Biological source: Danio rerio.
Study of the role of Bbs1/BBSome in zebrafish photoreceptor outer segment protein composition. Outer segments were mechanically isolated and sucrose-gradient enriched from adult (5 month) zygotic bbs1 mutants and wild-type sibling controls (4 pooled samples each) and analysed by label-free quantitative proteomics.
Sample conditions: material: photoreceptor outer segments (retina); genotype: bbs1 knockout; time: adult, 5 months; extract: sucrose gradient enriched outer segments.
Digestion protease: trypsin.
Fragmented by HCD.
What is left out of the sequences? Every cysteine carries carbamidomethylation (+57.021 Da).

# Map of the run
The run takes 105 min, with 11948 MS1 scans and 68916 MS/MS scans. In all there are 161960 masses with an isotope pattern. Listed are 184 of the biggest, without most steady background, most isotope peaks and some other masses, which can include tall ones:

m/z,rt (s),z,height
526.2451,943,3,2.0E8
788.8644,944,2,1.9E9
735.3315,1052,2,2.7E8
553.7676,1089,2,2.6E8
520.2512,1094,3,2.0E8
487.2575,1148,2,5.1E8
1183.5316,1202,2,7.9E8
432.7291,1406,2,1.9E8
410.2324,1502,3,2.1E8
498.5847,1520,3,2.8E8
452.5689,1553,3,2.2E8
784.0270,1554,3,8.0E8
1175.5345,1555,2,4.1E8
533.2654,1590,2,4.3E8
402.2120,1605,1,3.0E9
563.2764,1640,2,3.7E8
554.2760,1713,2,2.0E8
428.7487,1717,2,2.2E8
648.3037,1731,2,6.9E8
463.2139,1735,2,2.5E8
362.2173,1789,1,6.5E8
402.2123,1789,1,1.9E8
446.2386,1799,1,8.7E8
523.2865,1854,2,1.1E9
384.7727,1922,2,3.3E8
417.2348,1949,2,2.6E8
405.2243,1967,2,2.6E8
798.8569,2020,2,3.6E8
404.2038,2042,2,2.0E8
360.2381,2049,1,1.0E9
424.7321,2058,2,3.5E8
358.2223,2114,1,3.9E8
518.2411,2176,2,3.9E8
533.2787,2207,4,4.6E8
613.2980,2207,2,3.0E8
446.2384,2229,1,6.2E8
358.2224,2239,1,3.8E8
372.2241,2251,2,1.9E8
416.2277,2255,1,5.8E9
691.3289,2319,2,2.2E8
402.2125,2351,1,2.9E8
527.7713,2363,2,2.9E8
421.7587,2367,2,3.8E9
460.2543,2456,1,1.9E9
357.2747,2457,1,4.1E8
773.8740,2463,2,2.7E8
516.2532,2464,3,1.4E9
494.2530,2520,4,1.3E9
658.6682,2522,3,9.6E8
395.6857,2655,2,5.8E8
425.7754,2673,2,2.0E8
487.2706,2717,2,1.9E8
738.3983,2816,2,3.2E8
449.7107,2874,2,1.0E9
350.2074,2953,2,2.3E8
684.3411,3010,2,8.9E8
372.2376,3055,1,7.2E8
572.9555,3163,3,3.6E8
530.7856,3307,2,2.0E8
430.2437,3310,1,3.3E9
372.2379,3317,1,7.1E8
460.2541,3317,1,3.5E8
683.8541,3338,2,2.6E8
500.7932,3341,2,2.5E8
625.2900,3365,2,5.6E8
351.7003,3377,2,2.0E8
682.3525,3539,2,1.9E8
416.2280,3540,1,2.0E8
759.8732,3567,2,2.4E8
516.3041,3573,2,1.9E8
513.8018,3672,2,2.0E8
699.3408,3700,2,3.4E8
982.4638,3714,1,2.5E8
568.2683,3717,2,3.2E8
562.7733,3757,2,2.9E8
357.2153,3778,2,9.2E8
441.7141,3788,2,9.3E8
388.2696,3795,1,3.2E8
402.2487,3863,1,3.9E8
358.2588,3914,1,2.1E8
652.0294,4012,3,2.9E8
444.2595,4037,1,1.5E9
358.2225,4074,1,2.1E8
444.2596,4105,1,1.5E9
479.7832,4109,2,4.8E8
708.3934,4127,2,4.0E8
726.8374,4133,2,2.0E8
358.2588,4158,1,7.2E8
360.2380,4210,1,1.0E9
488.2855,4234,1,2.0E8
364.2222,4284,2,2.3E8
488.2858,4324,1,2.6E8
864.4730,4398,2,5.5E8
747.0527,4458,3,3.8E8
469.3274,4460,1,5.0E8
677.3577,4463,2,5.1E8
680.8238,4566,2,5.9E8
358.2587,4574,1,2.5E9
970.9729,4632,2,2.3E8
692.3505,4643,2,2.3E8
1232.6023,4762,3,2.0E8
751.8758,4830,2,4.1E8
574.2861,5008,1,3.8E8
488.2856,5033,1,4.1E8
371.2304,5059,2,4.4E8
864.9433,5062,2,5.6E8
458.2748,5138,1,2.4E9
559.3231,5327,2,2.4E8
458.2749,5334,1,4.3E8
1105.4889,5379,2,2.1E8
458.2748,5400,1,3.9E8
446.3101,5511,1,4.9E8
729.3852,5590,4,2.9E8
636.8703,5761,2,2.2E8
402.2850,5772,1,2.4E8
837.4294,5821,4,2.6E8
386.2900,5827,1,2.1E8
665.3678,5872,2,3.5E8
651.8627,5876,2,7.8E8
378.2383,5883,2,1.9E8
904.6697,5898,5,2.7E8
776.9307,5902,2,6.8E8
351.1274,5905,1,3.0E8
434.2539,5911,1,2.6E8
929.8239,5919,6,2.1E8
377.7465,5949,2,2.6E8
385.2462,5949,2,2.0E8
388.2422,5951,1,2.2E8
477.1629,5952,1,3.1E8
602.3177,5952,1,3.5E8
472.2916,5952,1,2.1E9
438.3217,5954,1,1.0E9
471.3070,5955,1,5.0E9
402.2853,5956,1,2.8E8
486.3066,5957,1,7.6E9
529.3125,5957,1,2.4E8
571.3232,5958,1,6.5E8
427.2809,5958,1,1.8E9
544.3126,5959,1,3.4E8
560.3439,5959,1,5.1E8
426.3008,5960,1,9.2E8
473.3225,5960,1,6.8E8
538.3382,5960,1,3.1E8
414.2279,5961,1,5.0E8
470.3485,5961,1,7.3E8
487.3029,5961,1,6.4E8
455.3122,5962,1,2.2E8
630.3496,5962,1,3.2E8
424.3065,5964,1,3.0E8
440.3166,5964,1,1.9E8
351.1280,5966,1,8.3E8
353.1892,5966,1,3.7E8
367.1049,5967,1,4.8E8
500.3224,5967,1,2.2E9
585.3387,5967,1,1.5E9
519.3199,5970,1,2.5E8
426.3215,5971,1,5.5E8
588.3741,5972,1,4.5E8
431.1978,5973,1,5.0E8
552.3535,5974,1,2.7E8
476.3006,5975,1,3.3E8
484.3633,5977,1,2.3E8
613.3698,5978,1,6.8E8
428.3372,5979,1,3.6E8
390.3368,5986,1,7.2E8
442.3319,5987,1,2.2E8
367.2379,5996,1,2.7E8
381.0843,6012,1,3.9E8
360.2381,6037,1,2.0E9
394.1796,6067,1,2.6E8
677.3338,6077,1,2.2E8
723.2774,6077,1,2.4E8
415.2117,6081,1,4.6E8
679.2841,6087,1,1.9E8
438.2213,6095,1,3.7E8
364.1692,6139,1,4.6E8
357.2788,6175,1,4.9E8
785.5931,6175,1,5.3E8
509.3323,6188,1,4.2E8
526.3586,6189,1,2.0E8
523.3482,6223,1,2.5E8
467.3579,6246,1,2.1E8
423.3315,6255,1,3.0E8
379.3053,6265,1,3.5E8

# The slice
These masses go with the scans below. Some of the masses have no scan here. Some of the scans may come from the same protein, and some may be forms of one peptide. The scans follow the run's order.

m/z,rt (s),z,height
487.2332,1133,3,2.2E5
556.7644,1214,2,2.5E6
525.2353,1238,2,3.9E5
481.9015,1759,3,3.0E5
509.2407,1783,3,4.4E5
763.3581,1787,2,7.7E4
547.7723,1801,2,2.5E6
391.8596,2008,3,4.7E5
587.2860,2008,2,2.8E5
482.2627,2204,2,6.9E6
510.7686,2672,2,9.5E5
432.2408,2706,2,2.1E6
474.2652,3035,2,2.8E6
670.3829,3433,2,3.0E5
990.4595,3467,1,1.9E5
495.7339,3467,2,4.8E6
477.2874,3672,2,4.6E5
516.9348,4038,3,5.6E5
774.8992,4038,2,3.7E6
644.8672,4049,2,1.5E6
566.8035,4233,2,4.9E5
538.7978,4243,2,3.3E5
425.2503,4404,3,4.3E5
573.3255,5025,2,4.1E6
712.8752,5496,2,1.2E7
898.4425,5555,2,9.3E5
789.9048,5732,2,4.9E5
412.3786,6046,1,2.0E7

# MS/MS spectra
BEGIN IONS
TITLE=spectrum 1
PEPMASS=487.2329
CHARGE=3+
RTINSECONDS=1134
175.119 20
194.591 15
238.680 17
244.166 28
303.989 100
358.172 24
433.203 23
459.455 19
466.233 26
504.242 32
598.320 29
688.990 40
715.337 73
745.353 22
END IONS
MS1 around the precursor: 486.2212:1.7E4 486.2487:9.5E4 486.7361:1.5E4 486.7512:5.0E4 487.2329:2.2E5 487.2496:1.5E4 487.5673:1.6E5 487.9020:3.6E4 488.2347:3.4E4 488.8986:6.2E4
Fragment assignments: 175.12 is y1 +R; 433.20 is y3 +EE; 504.24 is y4 +A; 715.34 is y6 +PN; 358.17 is y6++; 598.32 is b6; 745.35 is b7 +M(+15.99)
Hits:
1. SGVKPEM(+15.99)PNAEER | 90%

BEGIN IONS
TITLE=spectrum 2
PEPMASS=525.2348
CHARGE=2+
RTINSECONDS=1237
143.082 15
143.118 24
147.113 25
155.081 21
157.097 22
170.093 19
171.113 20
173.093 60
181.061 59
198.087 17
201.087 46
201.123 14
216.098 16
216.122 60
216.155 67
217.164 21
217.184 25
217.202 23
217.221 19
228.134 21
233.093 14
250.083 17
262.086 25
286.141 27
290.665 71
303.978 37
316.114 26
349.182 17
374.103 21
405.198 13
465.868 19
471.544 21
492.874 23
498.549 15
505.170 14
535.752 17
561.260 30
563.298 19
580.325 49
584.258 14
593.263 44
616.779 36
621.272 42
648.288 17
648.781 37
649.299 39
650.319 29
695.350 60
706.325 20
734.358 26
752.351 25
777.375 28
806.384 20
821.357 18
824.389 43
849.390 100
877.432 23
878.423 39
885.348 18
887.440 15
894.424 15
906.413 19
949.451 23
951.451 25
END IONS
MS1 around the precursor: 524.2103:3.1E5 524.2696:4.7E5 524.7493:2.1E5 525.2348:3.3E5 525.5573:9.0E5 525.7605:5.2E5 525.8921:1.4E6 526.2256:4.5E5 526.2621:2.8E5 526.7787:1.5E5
Fragment assignments: 147.11 is y1 +K; 405.20 is y3 +EE; 621.27 is y5 +TD; 734.36 is y6 +L; 849.39 is y7 +D; 201.09 is b2 +AE; 316.11 is b3 +D; 885.35 is b8-H2O; 173.09 is a2
Hits:
1. AEDLTDEEK | 75%
2. other | 25%
Another precursor seems to contribute: NM(+15.99)QDM(+15.99)VEDYRNK (3+), giving 262.09 is b2; 505.17 is b4; 580.33 is y4; 695.35 is y5; 824.39 is y6

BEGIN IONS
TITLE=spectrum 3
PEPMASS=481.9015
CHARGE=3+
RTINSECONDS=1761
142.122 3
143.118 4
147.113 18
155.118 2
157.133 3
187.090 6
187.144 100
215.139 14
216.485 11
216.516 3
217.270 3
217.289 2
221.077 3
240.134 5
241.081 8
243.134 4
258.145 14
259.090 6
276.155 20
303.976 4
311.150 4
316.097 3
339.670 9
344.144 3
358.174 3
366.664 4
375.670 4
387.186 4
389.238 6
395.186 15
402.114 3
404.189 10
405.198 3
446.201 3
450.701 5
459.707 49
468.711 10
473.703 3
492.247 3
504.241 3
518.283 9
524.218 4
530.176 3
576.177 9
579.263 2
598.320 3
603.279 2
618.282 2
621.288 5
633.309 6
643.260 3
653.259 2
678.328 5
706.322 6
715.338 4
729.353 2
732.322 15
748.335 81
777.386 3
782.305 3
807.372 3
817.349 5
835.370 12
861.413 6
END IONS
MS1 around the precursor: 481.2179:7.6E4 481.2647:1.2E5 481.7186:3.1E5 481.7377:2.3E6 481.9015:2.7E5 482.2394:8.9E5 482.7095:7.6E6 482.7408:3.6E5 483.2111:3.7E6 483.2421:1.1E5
Relative to scan 1, this peptide measures about 15.99 Da lighter. Shared peaks include that scan's b6, y4, y6 and y6++. Moved by the same mass: that scan's b7 to 729.35.
Fragment assignments: 504.24 is y4; 618.28 is y5 +N; 715.34 is y6 +P; 358.17 is y6++; 598.32 is b6; 729.35 is b7 +M; 405.20 is b8-NH3++
Hits:
1. SGVKPEMPNAEER | 90%

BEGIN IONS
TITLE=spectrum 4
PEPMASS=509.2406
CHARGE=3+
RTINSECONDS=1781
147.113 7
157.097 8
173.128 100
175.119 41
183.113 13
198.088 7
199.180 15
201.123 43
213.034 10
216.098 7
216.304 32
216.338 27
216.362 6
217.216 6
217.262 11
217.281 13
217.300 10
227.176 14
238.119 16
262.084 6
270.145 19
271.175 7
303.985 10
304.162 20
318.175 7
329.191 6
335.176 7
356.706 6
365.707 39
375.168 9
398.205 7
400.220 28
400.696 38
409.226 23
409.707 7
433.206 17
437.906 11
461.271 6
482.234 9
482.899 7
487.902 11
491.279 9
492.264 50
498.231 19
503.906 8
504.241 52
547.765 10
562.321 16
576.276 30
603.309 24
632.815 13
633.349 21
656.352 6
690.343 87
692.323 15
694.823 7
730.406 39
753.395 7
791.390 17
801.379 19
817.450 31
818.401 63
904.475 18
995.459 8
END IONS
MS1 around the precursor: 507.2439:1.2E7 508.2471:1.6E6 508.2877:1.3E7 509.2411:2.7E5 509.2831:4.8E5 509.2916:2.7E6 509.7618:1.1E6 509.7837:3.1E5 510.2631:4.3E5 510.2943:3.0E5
Fragment assignments: 147.11 is y1 +K; 318.18 is y3 +NG; 433.21 is y4 +D; 995.46 is y9; 498.23 is y9++; 547.77 is y10++ +V; 576.28 is y11++ +G; 632.82 is y12++ +L; 262.08 is b2 +M(+15.99)N; 375.17 is b3 +L; 198.09 is b2-CH4SO
Hits:
1. M(+15.99)NLGVGAYRDDNGK | 85%
2. other | 15%

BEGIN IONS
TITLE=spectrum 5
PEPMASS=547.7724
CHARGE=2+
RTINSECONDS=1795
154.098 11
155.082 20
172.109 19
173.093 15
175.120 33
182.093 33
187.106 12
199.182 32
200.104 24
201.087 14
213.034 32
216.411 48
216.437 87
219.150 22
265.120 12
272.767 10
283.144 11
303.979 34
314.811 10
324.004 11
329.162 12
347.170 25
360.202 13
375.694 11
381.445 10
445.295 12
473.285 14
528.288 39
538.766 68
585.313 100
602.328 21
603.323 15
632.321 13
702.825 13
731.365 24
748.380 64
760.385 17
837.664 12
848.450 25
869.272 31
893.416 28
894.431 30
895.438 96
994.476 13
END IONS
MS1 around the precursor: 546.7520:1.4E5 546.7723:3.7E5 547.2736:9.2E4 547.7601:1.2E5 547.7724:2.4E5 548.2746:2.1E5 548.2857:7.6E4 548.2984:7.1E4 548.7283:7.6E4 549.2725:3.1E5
Fragment assignments: 175.12 is y1 +R; 528.29 is y4 +PQQ; 585.31 is y5 +G; 748.38 is y6 +Y; 895.44 is y7 +F; 200.10 is b2 +QA; 347.17 is b3 +F; 182.09 is b2-H2O; 329.16 is b3-H2O; 172.11 is a2; 538.77 is parent-H2O++; 155.08 is int. GP
Hits:
1. QAFYGPQQR | 99%

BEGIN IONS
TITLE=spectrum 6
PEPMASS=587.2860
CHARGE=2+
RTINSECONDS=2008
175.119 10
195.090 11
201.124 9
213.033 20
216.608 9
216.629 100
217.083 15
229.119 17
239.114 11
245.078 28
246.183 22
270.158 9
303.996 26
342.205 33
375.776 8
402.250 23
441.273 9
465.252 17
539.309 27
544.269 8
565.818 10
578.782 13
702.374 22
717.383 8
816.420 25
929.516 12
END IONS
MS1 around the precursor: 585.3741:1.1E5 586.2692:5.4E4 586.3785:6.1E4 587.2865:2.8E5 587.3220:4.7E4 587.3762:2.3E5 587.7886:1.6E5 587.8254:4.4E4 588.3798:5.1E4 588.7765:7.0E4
Fragment assignments: 175.12 is y1 +R; 402.25 is y4 +GGL; 539.31 is y5 +H; 270.16 is y5++; 702.37 is y6 +Y; 816.42 is y7 +N; 929.52 is y8 +L; 465.25 is y8++; 245.08 is b2 +DE; 217.08 is a2; 578.78 is parent-NH3++
Hits:
1. DELNYHGGLR | 99%

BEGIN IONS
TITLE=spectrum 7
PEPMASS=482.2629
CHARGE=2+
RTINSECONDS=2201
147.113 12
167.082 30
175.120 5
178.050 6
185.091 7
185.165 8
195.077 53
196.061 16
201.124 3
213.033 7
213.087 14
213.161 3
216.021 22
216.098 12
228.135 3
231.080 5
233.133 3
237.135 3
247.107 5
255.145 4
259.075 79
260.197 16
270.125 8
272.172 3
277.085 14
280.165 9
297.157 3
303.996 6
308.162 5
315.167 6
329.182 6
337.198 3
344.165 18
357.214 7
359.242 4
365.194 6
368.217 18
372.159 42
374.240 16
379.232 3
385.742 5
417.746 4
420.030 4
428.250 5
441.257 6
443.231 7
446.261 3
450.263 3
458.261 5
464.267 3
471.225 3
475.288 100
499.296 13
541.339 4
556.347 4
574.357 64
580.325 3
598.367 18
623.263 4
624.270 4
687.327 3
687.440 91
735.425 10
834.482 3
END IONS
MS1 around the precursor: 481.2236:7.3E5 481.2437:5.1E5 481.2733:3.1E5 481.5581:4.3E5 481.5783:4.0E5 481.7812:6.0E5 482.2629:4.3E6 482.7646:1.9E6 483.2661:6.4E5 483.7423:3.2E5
Fragment assignments: 147.11 is y1 +K; 260.20 is y2 +L; 374.24 is y3 +N; 475.29 is y4 +T; 574.36 is y5 +V; 687.44 is y6 +L; 834.48 is y7 +M(+15.99); 417.75 is y7++; 277.09 is b2 +EM(+15.99); 357.21 is y3-NH3; 458.26 is y4-NH3; 556.35 is y5-H2O; 385.74 is y7-CH4SO++; 213.09 is b2-CH4SO; 259.08 is b2-H2O; 372.16 is b3-H2O; 471.23 is b4-H2O; 450.26 is parent-CH4SO++; 185.17 is int. LV-CO; 201.12 is int. VT; 213.16 is int. LV; 216.10 is int. TN; 228.14 is int. NL; 297.16 is int. VTN-H2O; 315.17 is int. VTN; 329.18 is int. TNL; 428.25 is int. LVTN
Hits:
1. EM(+15.99)LVTNLK | 99%

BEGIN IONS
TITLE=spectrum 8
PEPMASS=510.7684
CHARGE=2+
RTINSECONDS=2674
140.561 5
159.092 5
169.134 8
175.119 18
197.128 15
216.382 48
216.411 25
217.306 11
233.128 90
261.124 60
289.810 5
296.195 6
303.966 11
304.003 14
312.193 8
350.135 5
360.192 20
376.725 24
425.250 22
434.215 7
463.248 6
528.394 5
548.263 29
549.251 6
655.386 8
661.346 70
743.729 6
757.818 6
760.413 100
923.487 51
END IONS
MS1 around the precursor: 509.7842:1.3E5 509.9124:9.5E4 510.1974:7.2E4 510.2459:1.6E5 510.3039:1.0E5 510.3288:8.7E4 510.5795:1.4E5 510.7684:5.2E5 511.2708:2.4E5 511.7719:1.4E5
Fragment assignments: 175.12 is y1 +R; 434.22 is y3 +CV; 548.26 is y4 +N; 661.35 is y5 +L; 760.41 is y6 +V; 923.49 is y7 +Y; 261.12 is b2 +PY; 360.19 is b3 +V; 233.13 is a2
Hits:
1. PYVLNCVR | 99%

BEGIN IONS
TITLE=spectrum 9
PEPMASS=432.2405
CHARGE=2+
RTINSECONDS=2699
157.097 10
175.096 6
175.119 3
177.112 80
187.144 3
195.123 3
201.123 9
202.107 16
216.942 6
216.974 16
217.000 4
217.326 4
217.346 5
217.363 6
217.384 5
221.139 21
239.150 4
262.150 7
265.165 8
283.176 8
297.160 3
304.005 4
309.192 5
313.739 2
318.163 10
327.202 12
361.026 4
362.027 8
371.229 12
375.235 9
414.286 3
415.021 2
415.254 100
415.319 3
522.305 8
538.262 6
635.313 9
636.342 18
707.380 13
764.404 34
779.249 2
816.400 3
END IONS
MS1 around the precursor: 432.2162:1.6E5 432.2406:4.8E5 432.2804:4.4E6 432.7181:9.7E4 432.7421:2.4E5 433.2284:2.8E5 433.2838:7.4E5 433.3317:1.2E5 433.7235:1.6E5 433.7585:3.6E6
Fragment assignments: 175.12 is y1 +R; 262.15 is y2 +S; 375.24 is y3 +L; 522.31 is y4 +F; 636.34 is y5 +N; 707.38 is y6 +A; 764.40 is y7 +G; 157.10 is b2 +VG
Hits:
1. VGANFLSR | 99%

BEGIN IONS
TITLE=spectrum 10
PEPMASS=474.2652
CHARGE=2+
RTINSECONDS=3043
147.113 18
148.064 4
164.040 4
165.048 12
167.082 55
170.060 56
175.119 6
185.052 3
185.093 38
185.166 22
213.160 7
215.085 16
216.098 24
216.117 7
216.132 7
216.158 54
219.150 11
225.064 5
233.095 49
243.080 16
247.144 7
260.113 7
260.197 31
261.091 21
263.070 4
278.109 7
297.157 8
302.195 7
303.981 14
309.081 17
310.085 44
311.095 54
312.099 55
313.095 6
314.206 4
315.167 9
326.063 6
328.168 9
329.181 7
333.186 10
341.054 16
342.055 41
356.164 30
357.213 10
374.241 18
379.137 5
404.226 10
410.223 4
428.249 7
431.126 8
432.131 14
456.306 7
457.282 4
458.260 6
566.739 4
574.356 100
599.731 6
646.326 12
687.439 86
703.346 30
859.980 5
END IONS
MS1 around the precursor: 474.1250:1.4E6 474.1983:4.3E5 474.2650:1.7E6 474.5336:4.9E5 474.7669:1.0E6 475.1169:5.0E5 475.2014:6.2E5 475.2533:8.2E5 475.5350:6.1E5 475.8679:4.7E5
Compared with scan 7, the neutral mass is about 16.00 Da lighter. Shared peaks include that scan's y1, y2, y3, y5 and y6. Moved by the same mass: scan 7's b2 to 261.09.
Fragment assignments: 147.11 is y1 +K; 260.20 is y2 +L; 374.24 is y3 +N; 574.36 is y5 +VT; 687.44 is y6 +L; 261.09 is b2 +EM; 357.21 is y3-NH3; 457.28 is y4-H2O; 458.26 is y4-NH3; 243.08 is b2-H2O; 356.16 is b3-H2O; 233.10 is a2; 297.16 is int. VTN-H2O; 314.21 is int. LVT; 315.17 is int. VTN; 329.18 is int. TNL; 428.25 is int. LVTN
Hits:
1. EMLVTNLK | 95%

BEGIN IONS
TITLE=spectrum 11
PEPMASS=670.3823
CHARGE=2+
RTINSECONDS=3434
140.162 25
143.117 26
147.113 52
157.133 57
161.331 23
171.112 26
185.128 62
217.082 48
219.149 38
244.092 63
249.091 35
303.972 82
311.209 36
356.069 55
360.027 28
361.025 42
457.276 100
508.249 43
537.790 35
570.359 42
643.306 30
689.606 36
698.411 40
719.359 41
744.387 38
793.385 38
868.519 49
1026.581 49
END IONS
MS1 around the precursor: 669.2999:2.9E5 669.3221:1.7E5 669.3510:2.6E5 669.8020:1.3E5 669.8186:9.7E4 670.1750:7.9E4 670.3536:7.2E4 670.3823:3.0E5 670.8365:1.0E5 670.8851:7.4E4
Fragment assignments: 147.11 is y1 +K; 457.28 is y5; 570.36 is y6 +I; 698.41 is y7 +Q; 868.52 is y9 +GL; 1026.58 is y11 +GT; 185.13 is b2 +LA; 157.13 is a2
Hits:
1. LAEGTGLQIPAAAK | 99%

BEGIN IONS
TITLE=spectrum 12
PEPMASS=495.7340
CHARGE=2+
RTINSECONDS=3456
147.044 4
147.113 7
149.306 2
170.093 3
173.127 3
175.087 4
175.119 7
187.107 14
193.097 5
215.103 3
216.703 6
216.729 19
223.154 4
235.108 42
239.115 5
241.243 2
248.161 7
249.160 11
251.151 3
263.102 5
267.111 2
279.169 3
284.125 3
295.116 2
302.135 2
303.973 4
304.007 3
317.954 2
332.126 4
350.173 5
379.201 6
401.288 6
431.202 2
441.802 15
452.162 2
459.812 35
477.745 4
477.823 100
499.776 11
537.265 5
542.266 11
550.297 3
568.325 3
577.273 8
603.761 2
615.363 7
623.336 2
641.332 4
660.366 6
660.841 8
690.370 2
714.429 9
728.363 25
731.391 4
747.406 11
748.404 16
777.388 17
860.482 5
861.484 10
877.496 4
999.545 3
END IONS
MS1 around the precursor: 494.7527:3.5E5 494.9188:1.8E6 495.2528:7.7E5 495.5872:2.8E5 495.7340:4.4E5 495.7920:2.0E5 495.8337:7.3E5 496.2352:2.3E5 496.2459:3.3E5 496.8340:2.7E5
Fragment assignments: 147.11 is y1 +K; 248.16 is y2 +T; 379.20 is y3 +M; 542.27 is y4 +Y; 641.33 is y5 +V; 728.36 is y6 +S; 263.10 is b2 +DF; 332.13 is b3-H2O; 235.11 is a2; 350.17 is int. SVY
Hits:
1. DFSVYMTK | 99%
Another precursor seems to contribute: LYVHAFLK (2+), giving 615.36 is y5; 714.43 is y6; 731.39 is b6; 877.50 is y7

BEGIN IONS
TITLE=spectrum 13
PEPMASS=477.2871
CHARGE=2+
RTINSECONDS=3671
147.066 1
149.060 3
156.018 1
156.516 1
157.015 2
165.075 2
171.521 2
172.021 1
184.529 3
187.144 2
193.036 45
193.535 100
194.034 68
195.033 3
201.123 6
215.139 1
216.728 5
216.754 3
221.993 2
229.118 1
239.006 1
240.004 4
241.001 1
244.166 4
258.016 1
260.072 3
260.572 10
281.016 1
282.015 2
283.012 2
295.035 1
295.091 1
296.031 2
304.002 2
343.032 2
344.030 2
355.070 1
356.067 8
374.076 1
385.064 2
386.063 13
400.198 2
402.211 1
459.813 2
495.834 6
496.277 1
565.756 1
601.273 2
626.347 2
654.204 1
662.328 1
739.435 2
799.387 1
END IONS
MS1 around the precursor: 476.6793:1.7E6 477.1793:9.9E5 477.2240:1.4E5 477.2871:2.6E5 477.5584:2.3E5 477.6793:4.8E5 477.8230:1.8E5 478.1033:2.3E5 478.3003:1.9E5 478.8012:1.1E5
Fragment assignments: 244.17 is y2 +PK; 626.35 is y6; 739.44 is y7 +L; 215.14 is b2 +LT; 187.14 is a2
Hits:
1. LTLGPIDPK | 90%

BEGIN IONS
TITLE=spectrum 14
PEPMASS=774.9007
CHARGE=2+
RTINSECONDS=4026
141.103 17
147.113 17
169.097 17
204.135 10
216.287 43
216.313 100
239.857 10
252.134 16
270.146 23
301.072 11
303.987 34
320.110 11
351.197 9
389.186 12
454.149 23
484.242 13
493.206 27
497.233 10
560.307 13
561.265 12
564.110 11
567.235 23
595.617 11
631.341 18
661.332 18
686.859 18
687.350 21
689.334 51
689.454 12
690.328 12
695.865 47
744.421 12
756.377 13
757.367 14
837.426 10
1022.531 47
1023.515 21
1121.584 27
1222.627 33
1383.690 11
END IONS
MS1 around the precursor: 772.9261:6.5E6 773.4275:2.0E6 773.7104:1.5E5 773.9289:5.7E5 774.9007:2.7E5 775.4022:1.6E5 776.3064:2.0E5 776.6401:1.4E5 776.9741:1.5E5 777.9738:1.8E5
Fragment assignments: 147.11 is y1 +K; 560.31 is y5; 631.34 is y6 +A; 744.42 is y7 +L; 1022.53 is y9 +DY; 1121.58 is y10 +V; 1222.63 is y11 +T; 695.87 is y13++ +PA; 686.86 is y13-H2O++; 687.35 is y13-NH3++; 252.13 is int. PAT-H2O; 270.15 is int. PAT; 484.24 is int. PATVD
Hits:
1. SAPATVDYLANADLK | 99%

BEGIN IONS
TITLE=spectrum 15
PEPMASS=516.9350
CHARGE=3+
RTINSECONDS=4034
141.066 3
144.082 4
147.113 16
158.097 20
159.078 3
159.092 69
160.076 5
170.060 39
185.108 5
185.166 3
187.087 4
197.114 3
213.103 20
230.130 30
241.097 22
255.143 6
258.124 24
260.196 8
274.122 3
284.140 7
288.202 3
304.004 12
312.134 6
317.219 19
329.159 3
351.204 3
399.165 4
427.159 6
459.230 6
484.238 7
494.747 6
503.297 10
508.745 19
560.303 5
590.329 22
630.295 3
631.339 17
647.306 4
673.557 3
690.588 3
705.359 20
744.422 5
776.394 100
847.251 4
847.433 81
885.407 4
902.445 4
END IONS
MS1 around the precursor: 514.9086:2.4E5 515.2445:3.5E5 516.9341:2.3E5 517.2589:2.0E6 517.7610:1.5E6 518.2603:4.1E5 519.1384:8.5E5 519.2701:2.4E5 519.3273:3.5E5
Same neutral mass as scan 14, in a different charge state and at about the same time. Shared peaks include that scan's y1, y5, y6 and y7.
Fragment assignments: 147.11 is y1 +K; 260.20 is y2 +L; 560.30 is y5 +NAD; 631.34 is y6 +A; 744.42 is y7 +L; 159.08 is b2 +SA; 141.07 is b2-H2O
Hits:
1. SAPATVDYLANADLK | 90%
Another precursor seems to contribute: WAADSWGLK (2+), giving 258.12 is b2; 317.22 is y3; 329.16 is b3; 503.30 is y4; 590.33 is y5; 705.36 is y6; 776.39 is y7; 847.43 is y8

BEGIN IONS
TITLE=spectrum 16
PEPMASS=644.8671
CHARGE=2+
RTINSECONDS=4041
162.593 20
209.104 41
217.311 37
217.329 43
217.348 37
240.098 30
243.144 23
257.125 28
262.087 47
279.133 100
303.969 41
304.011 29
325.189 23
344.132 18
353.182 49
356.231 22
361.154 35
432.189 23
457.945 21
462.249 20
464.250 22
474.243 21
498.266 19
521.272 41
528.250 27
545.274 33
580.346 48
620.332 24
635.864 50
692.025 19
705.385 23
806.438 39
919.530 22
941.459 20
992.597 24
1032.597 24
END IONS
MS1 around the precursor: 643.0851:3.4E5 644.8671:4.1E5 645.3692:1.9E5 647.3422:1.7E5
Fragment assignments: 279.13 is y2 +PY; 464.25 is y4 +GK; 521.27 is y5 +G; 705.39 is y7 +AL; 806.44 is y8 +T; 919.53 is y9 +L; 1032.60 is y10 +I; 257.13 is b2 +QQ; 240.10 is b2-NH3; 353.18 is b3-NH3; 992.60 is b10-H2O; 635.86 is parent-H2O++; 243.14 is int. GGK; 356.23 is int. LGGK
Hits:
1. QQILTALGGKPY | 99%

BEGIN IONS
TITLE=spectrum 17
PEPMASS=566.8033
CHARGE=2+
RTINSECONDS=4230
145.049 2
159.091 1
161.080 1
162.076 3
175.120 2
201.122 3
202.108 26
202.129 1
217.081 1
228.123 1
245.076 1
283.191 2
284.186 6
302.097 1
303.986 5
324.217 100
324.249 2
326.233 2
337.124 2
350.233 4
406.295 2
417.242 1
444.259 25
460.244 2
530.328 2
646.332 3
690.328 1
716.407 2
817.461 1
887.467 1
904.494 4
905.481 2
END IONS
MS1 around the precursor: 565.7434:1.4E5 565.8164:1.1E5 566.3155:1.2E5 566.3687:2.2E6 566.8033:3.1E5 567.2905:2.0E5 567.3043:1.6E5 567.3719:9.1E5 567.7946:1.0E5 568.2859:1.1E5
Fragment assignments: 175.12 is y1 +R; 417.24 is y3 +LE; 530.33 is y4 +I; 716.41 is y5 +W; 817.46 is y6 +T; 904.49 is y7 +S; 887.47 is y7-NH3; 201.12 is a2; 159.09 is imm W
Hits:
1. EVSTWILER | 90%

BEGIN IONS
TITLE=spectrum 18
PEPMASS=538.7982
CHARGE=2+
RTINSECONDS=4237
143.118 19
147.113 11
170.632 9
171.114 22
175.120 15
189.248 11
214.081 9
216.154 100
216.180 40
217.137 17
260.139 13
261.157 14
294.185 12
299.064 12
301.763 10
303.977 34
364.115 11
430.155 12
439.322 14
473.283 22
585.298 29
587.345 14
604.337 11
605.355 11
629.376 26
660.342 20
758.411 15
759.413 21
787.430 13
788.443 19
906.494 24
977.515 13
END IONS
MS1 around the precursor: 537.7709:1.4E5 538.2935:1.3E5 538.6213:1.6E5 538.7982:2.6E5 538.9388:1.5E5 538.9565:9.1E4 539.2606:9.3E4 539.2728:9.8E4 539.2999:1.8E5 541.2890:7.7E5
Fragment assignments: 147.11 is y1 +K; 261.16 is y2 +N; 660.34 is y5 +NWV; 759.41 is y6 +V; 906.49 is y7 +F; 977.52 is y8 +A; 171.11 is b2 +VA; 143.12 is a2
Hits:
1. VAFVNWVNK | 99%

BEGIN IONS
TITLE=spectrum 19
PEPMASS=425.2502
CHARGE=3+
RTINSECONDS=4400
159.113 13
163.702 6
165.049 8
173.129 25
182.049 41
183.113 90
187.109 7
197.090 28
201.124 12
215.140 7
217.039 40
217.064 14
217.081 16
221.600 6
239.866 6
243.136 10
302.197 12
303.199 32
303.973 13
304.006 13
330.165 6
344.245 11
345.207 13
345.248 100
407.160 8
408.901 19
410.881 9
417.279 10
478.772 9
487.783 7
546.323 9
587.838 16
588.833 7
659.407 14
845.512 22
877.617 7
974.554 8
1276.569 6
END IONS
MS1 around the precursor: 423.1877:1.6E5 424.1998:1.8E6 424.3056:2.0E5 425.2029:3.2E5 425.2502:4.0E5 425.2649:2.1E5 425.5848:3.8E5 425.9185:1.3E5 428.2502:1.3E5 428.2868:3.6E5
Fragment assignments: 417.28 is y4; 546.32 is y5 +E; 659.41 is y6 +L; 845.51 is y8 +SV; 974.55 is y9 +E; 487.78 is y9++; 587.84 is y11++ +SL; 187.11 is b2 +VS; 478.77 is y9-H2O++; 159.11 is a2
Hits:
1. VSLESVLEAAKK | 99%

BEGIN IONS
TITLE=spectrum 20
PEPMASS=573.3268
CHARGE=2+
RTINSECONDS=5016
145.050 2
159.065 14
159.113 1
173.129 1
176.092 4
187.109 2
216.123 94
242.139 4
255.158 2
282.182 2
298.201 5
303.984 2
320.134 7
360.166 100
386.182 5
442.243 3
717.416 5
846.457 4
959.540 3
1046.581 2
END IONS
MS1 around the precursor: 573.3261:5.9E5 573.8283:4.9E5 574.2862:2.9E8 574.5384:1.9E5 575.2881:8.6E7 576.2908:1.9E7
Compared with scan 19, the neutral mass is about 128.09 Da lighter. Shared peaks include scan 19's b2. Shifted by that mass: that scan's y8 to 717.42 (y7 here), y9 to 846.46 (y8 here).
Fragment assignments: 717.42 is y7; 846.46 is y8 +E; 959.54 is y9 +L; 1046.58 is y10 +S; 187.11 is b2 +VS; 282.18 is b3-H2O; 159.11 is a2
Hits:
1. VSLESVLEAAK | 90%

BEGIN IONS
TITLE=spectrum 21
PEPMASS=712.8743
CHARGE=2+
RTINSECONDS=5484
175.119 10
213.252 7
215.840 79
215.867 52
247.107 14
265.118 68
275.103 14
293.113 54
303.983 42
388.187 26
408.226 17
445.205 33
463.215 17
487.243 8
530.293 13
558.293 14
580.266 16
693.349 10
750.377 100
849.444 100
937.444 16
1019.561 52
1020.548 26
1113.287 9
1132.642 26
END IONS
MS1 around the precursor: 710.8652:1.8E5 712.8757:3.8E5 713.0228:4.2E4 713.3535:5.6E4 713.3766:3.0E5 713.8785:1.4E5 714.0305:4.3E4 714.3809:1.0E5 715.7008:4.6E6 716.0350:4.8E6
Fragment assignments: 408.23 is y3 +FNK; 580.27 is y5 +GD; 693.35 is y6 +L; 750.38 is y7 +G; 849.44 is y8 +V; 1019.56 is y10 +GI; 1132.64 is y11 +L; 293.11 is b2 +EY; 463.22 is b4 +LG; 275.10 is b2-H2O; 388.19 is b3-H2O; 445.21 is b4-H2O; 558.29 is b5-H2O; 265.12 is a2
Hits:
1. EYLGIVGLGDFNK | 99%

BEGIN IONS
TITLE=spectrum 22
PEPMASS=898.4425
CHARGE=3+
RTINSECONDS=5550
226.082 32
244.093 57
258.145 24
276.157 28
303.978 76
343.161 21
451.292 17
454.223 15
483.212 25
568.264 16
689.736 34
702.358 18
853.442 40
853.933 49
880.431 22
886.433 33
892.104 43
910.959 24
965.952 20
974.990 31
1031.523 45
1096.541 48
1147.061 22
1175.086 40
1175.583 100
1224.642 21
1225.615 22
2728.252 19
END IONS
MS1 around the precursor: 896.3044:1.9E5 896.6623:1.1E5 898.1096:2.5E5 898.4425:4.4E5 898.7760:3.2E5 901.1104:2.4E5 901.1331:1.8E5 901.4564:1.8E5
Fragment assignments: 276.16 is y2 +EK; 853.44 is y14++; 910.96 is y15++ +D; 974.99 is y16++ +Q; 1031.52 is y17++ +I; 1175.09 is y20++ +GTE; 244.09 is b2 +EN; 343.16 is b3 +V; 258.15 is y2-H2O; 226.08 is b2-H2O; 483.21 is b5-H2O; 892.10 is parent-NH3+++; 1175.58 is y20++ isotope
Hits:
1. ENVGTEIQDFRPHFAGEIFLDEK picked at isotope +2 | 90%

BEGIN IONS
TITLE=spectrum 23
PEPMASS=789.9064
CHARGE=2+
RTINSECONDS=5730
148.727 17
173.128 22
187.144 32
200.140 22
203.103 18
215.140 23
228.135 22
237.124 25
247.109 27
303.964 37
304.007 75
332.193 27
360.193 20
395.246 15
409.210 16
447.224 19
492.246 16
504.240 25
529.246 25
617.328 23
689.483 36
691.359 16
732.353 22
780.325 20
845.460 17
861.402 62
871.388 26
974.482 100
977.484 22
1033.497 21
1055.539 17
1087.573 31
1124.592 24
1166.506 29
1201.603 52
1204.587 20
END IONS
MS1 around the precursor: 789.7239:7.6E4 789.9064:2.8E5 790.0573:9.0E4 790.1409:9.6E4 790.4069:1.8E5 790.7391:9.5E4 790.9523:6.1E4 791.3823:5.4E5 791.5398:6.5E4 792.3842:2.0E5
Fragment assignments: 332.19 is y3 +GQK; 447.22 is y4 +D; 504.24 is y5 +G; 617.33 is y6 +L; 732.35 is y7 +D; 861.40 is y8 +E; 974.48 is y9 +L; 1087.57 is y10 +I; 1201.60 is y11 +N; 492.25 is b4; 247.11 is b2-H2O; 360.19 is b3-H2O; 237.12 is a2; 187.14 is int. TL-CO; 200.14 is int. LN-CO; 215.14 is int. TL; 228.14 is int. LN
Hits:
1. YTLNILEDLGDGQK | 99%

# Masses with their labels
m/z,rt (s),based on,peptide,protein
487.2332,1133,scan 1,SGVKPEM(+15.99)PNAEER,chchd7
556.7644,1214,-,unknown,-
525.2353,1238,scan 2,AEDLTDEEK (uncertain),"a variant or close relative of lcp1, if the peptide is right"
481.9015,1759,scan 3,SGVKPEMPNAEER,chchd7
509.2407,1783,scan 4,M(+15.99)NLGVGAYRDDNGK,got2b
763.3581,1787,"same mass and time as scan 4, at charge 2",M(+15.99)NLGVGAYRDDNGK,got2b
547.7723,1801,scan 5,QAFYGPQQR,prxl2a
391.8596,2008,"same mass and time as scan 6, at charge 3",DELNYHGGLR,mgll
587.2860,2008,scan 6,DELNYHGGLR,mgll
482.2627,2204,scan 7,EM(+15.99)LVTNLK,got2b
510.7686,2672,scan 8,PYVLNCVR,got2b
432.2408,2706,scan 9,VGANFLSR,got2b
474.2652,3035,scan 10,EMLVTNLK,got2b
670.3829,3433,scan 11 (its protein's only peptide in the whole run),LAEGTGLQIPAAAK,rbm39b (rests on one peptide)
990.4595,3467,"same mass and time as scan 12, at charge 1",DFSVYMTK,got2b
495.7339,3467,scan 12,DFSVYMTK,got2b
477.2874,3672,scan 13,LTLGPIDPK,mgll
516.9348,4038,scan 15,SAPATVDYLANADLK,prxl2a
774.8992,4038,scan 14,SAPATVDYLANADLK,prxl2a
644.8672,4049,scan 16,QQILTALGGKPY,chchd7
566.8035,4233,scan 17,EVSTWILER,mgll
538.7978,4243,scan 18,VAFVNWVNK,lcp1
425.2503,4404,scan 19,VSLESVLEAAKK,prxl2a
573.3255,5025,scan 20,VSLESVLEAAK,prxl2a
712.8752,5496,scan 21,EYLGIVGLGDFNK,got2b
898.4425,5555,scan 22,ENVGTEIQDFRPHFAGEIFLDEK picked at isotope +2,prxl2a
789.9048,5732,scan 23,YTLNILEDLGDGQK,lcp1
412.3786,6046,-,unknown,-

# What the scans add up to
- Scans 1, 3 and 16: 2 peptides of Coiled-coil-helix-coiled-coil-helix domain-containing protein 7 (chchd7, F1QKA5). These scans cover residues 64-88 of its 88 residues.
- Scans 4, 7, 8, 9, 10, 12 and 21: 6 peptides of Aspartate aminotransferase (got2b, Q7ZWF5). These scans cover residues 58-79, 93-105, 138-145, 354-361 and 395-402 of its 428 residues.
- Scans 5, 14, 15, 19, 20 and 22: 5 peptides of Peroxiredoxin-like 2A (prxl2a, Q6PBP3). These scans cover residues 30-44, 104-135 and 196-207 of its 212 residues.
- Scans 6, 13 and 17: 3 peptides of Monoglyceride lipase isoform X1 (mgll, A0AB32TT74). These scans cover residues 217-225, 240-249 and 328-336 of its 343 residues.
- Scans 18 and 23: 2 peptides of Plastin-2 (lcp1, Q6P698). These scans cover residues 122-130 and 500-513 of its 624 residues. Scan 2 may belong here too.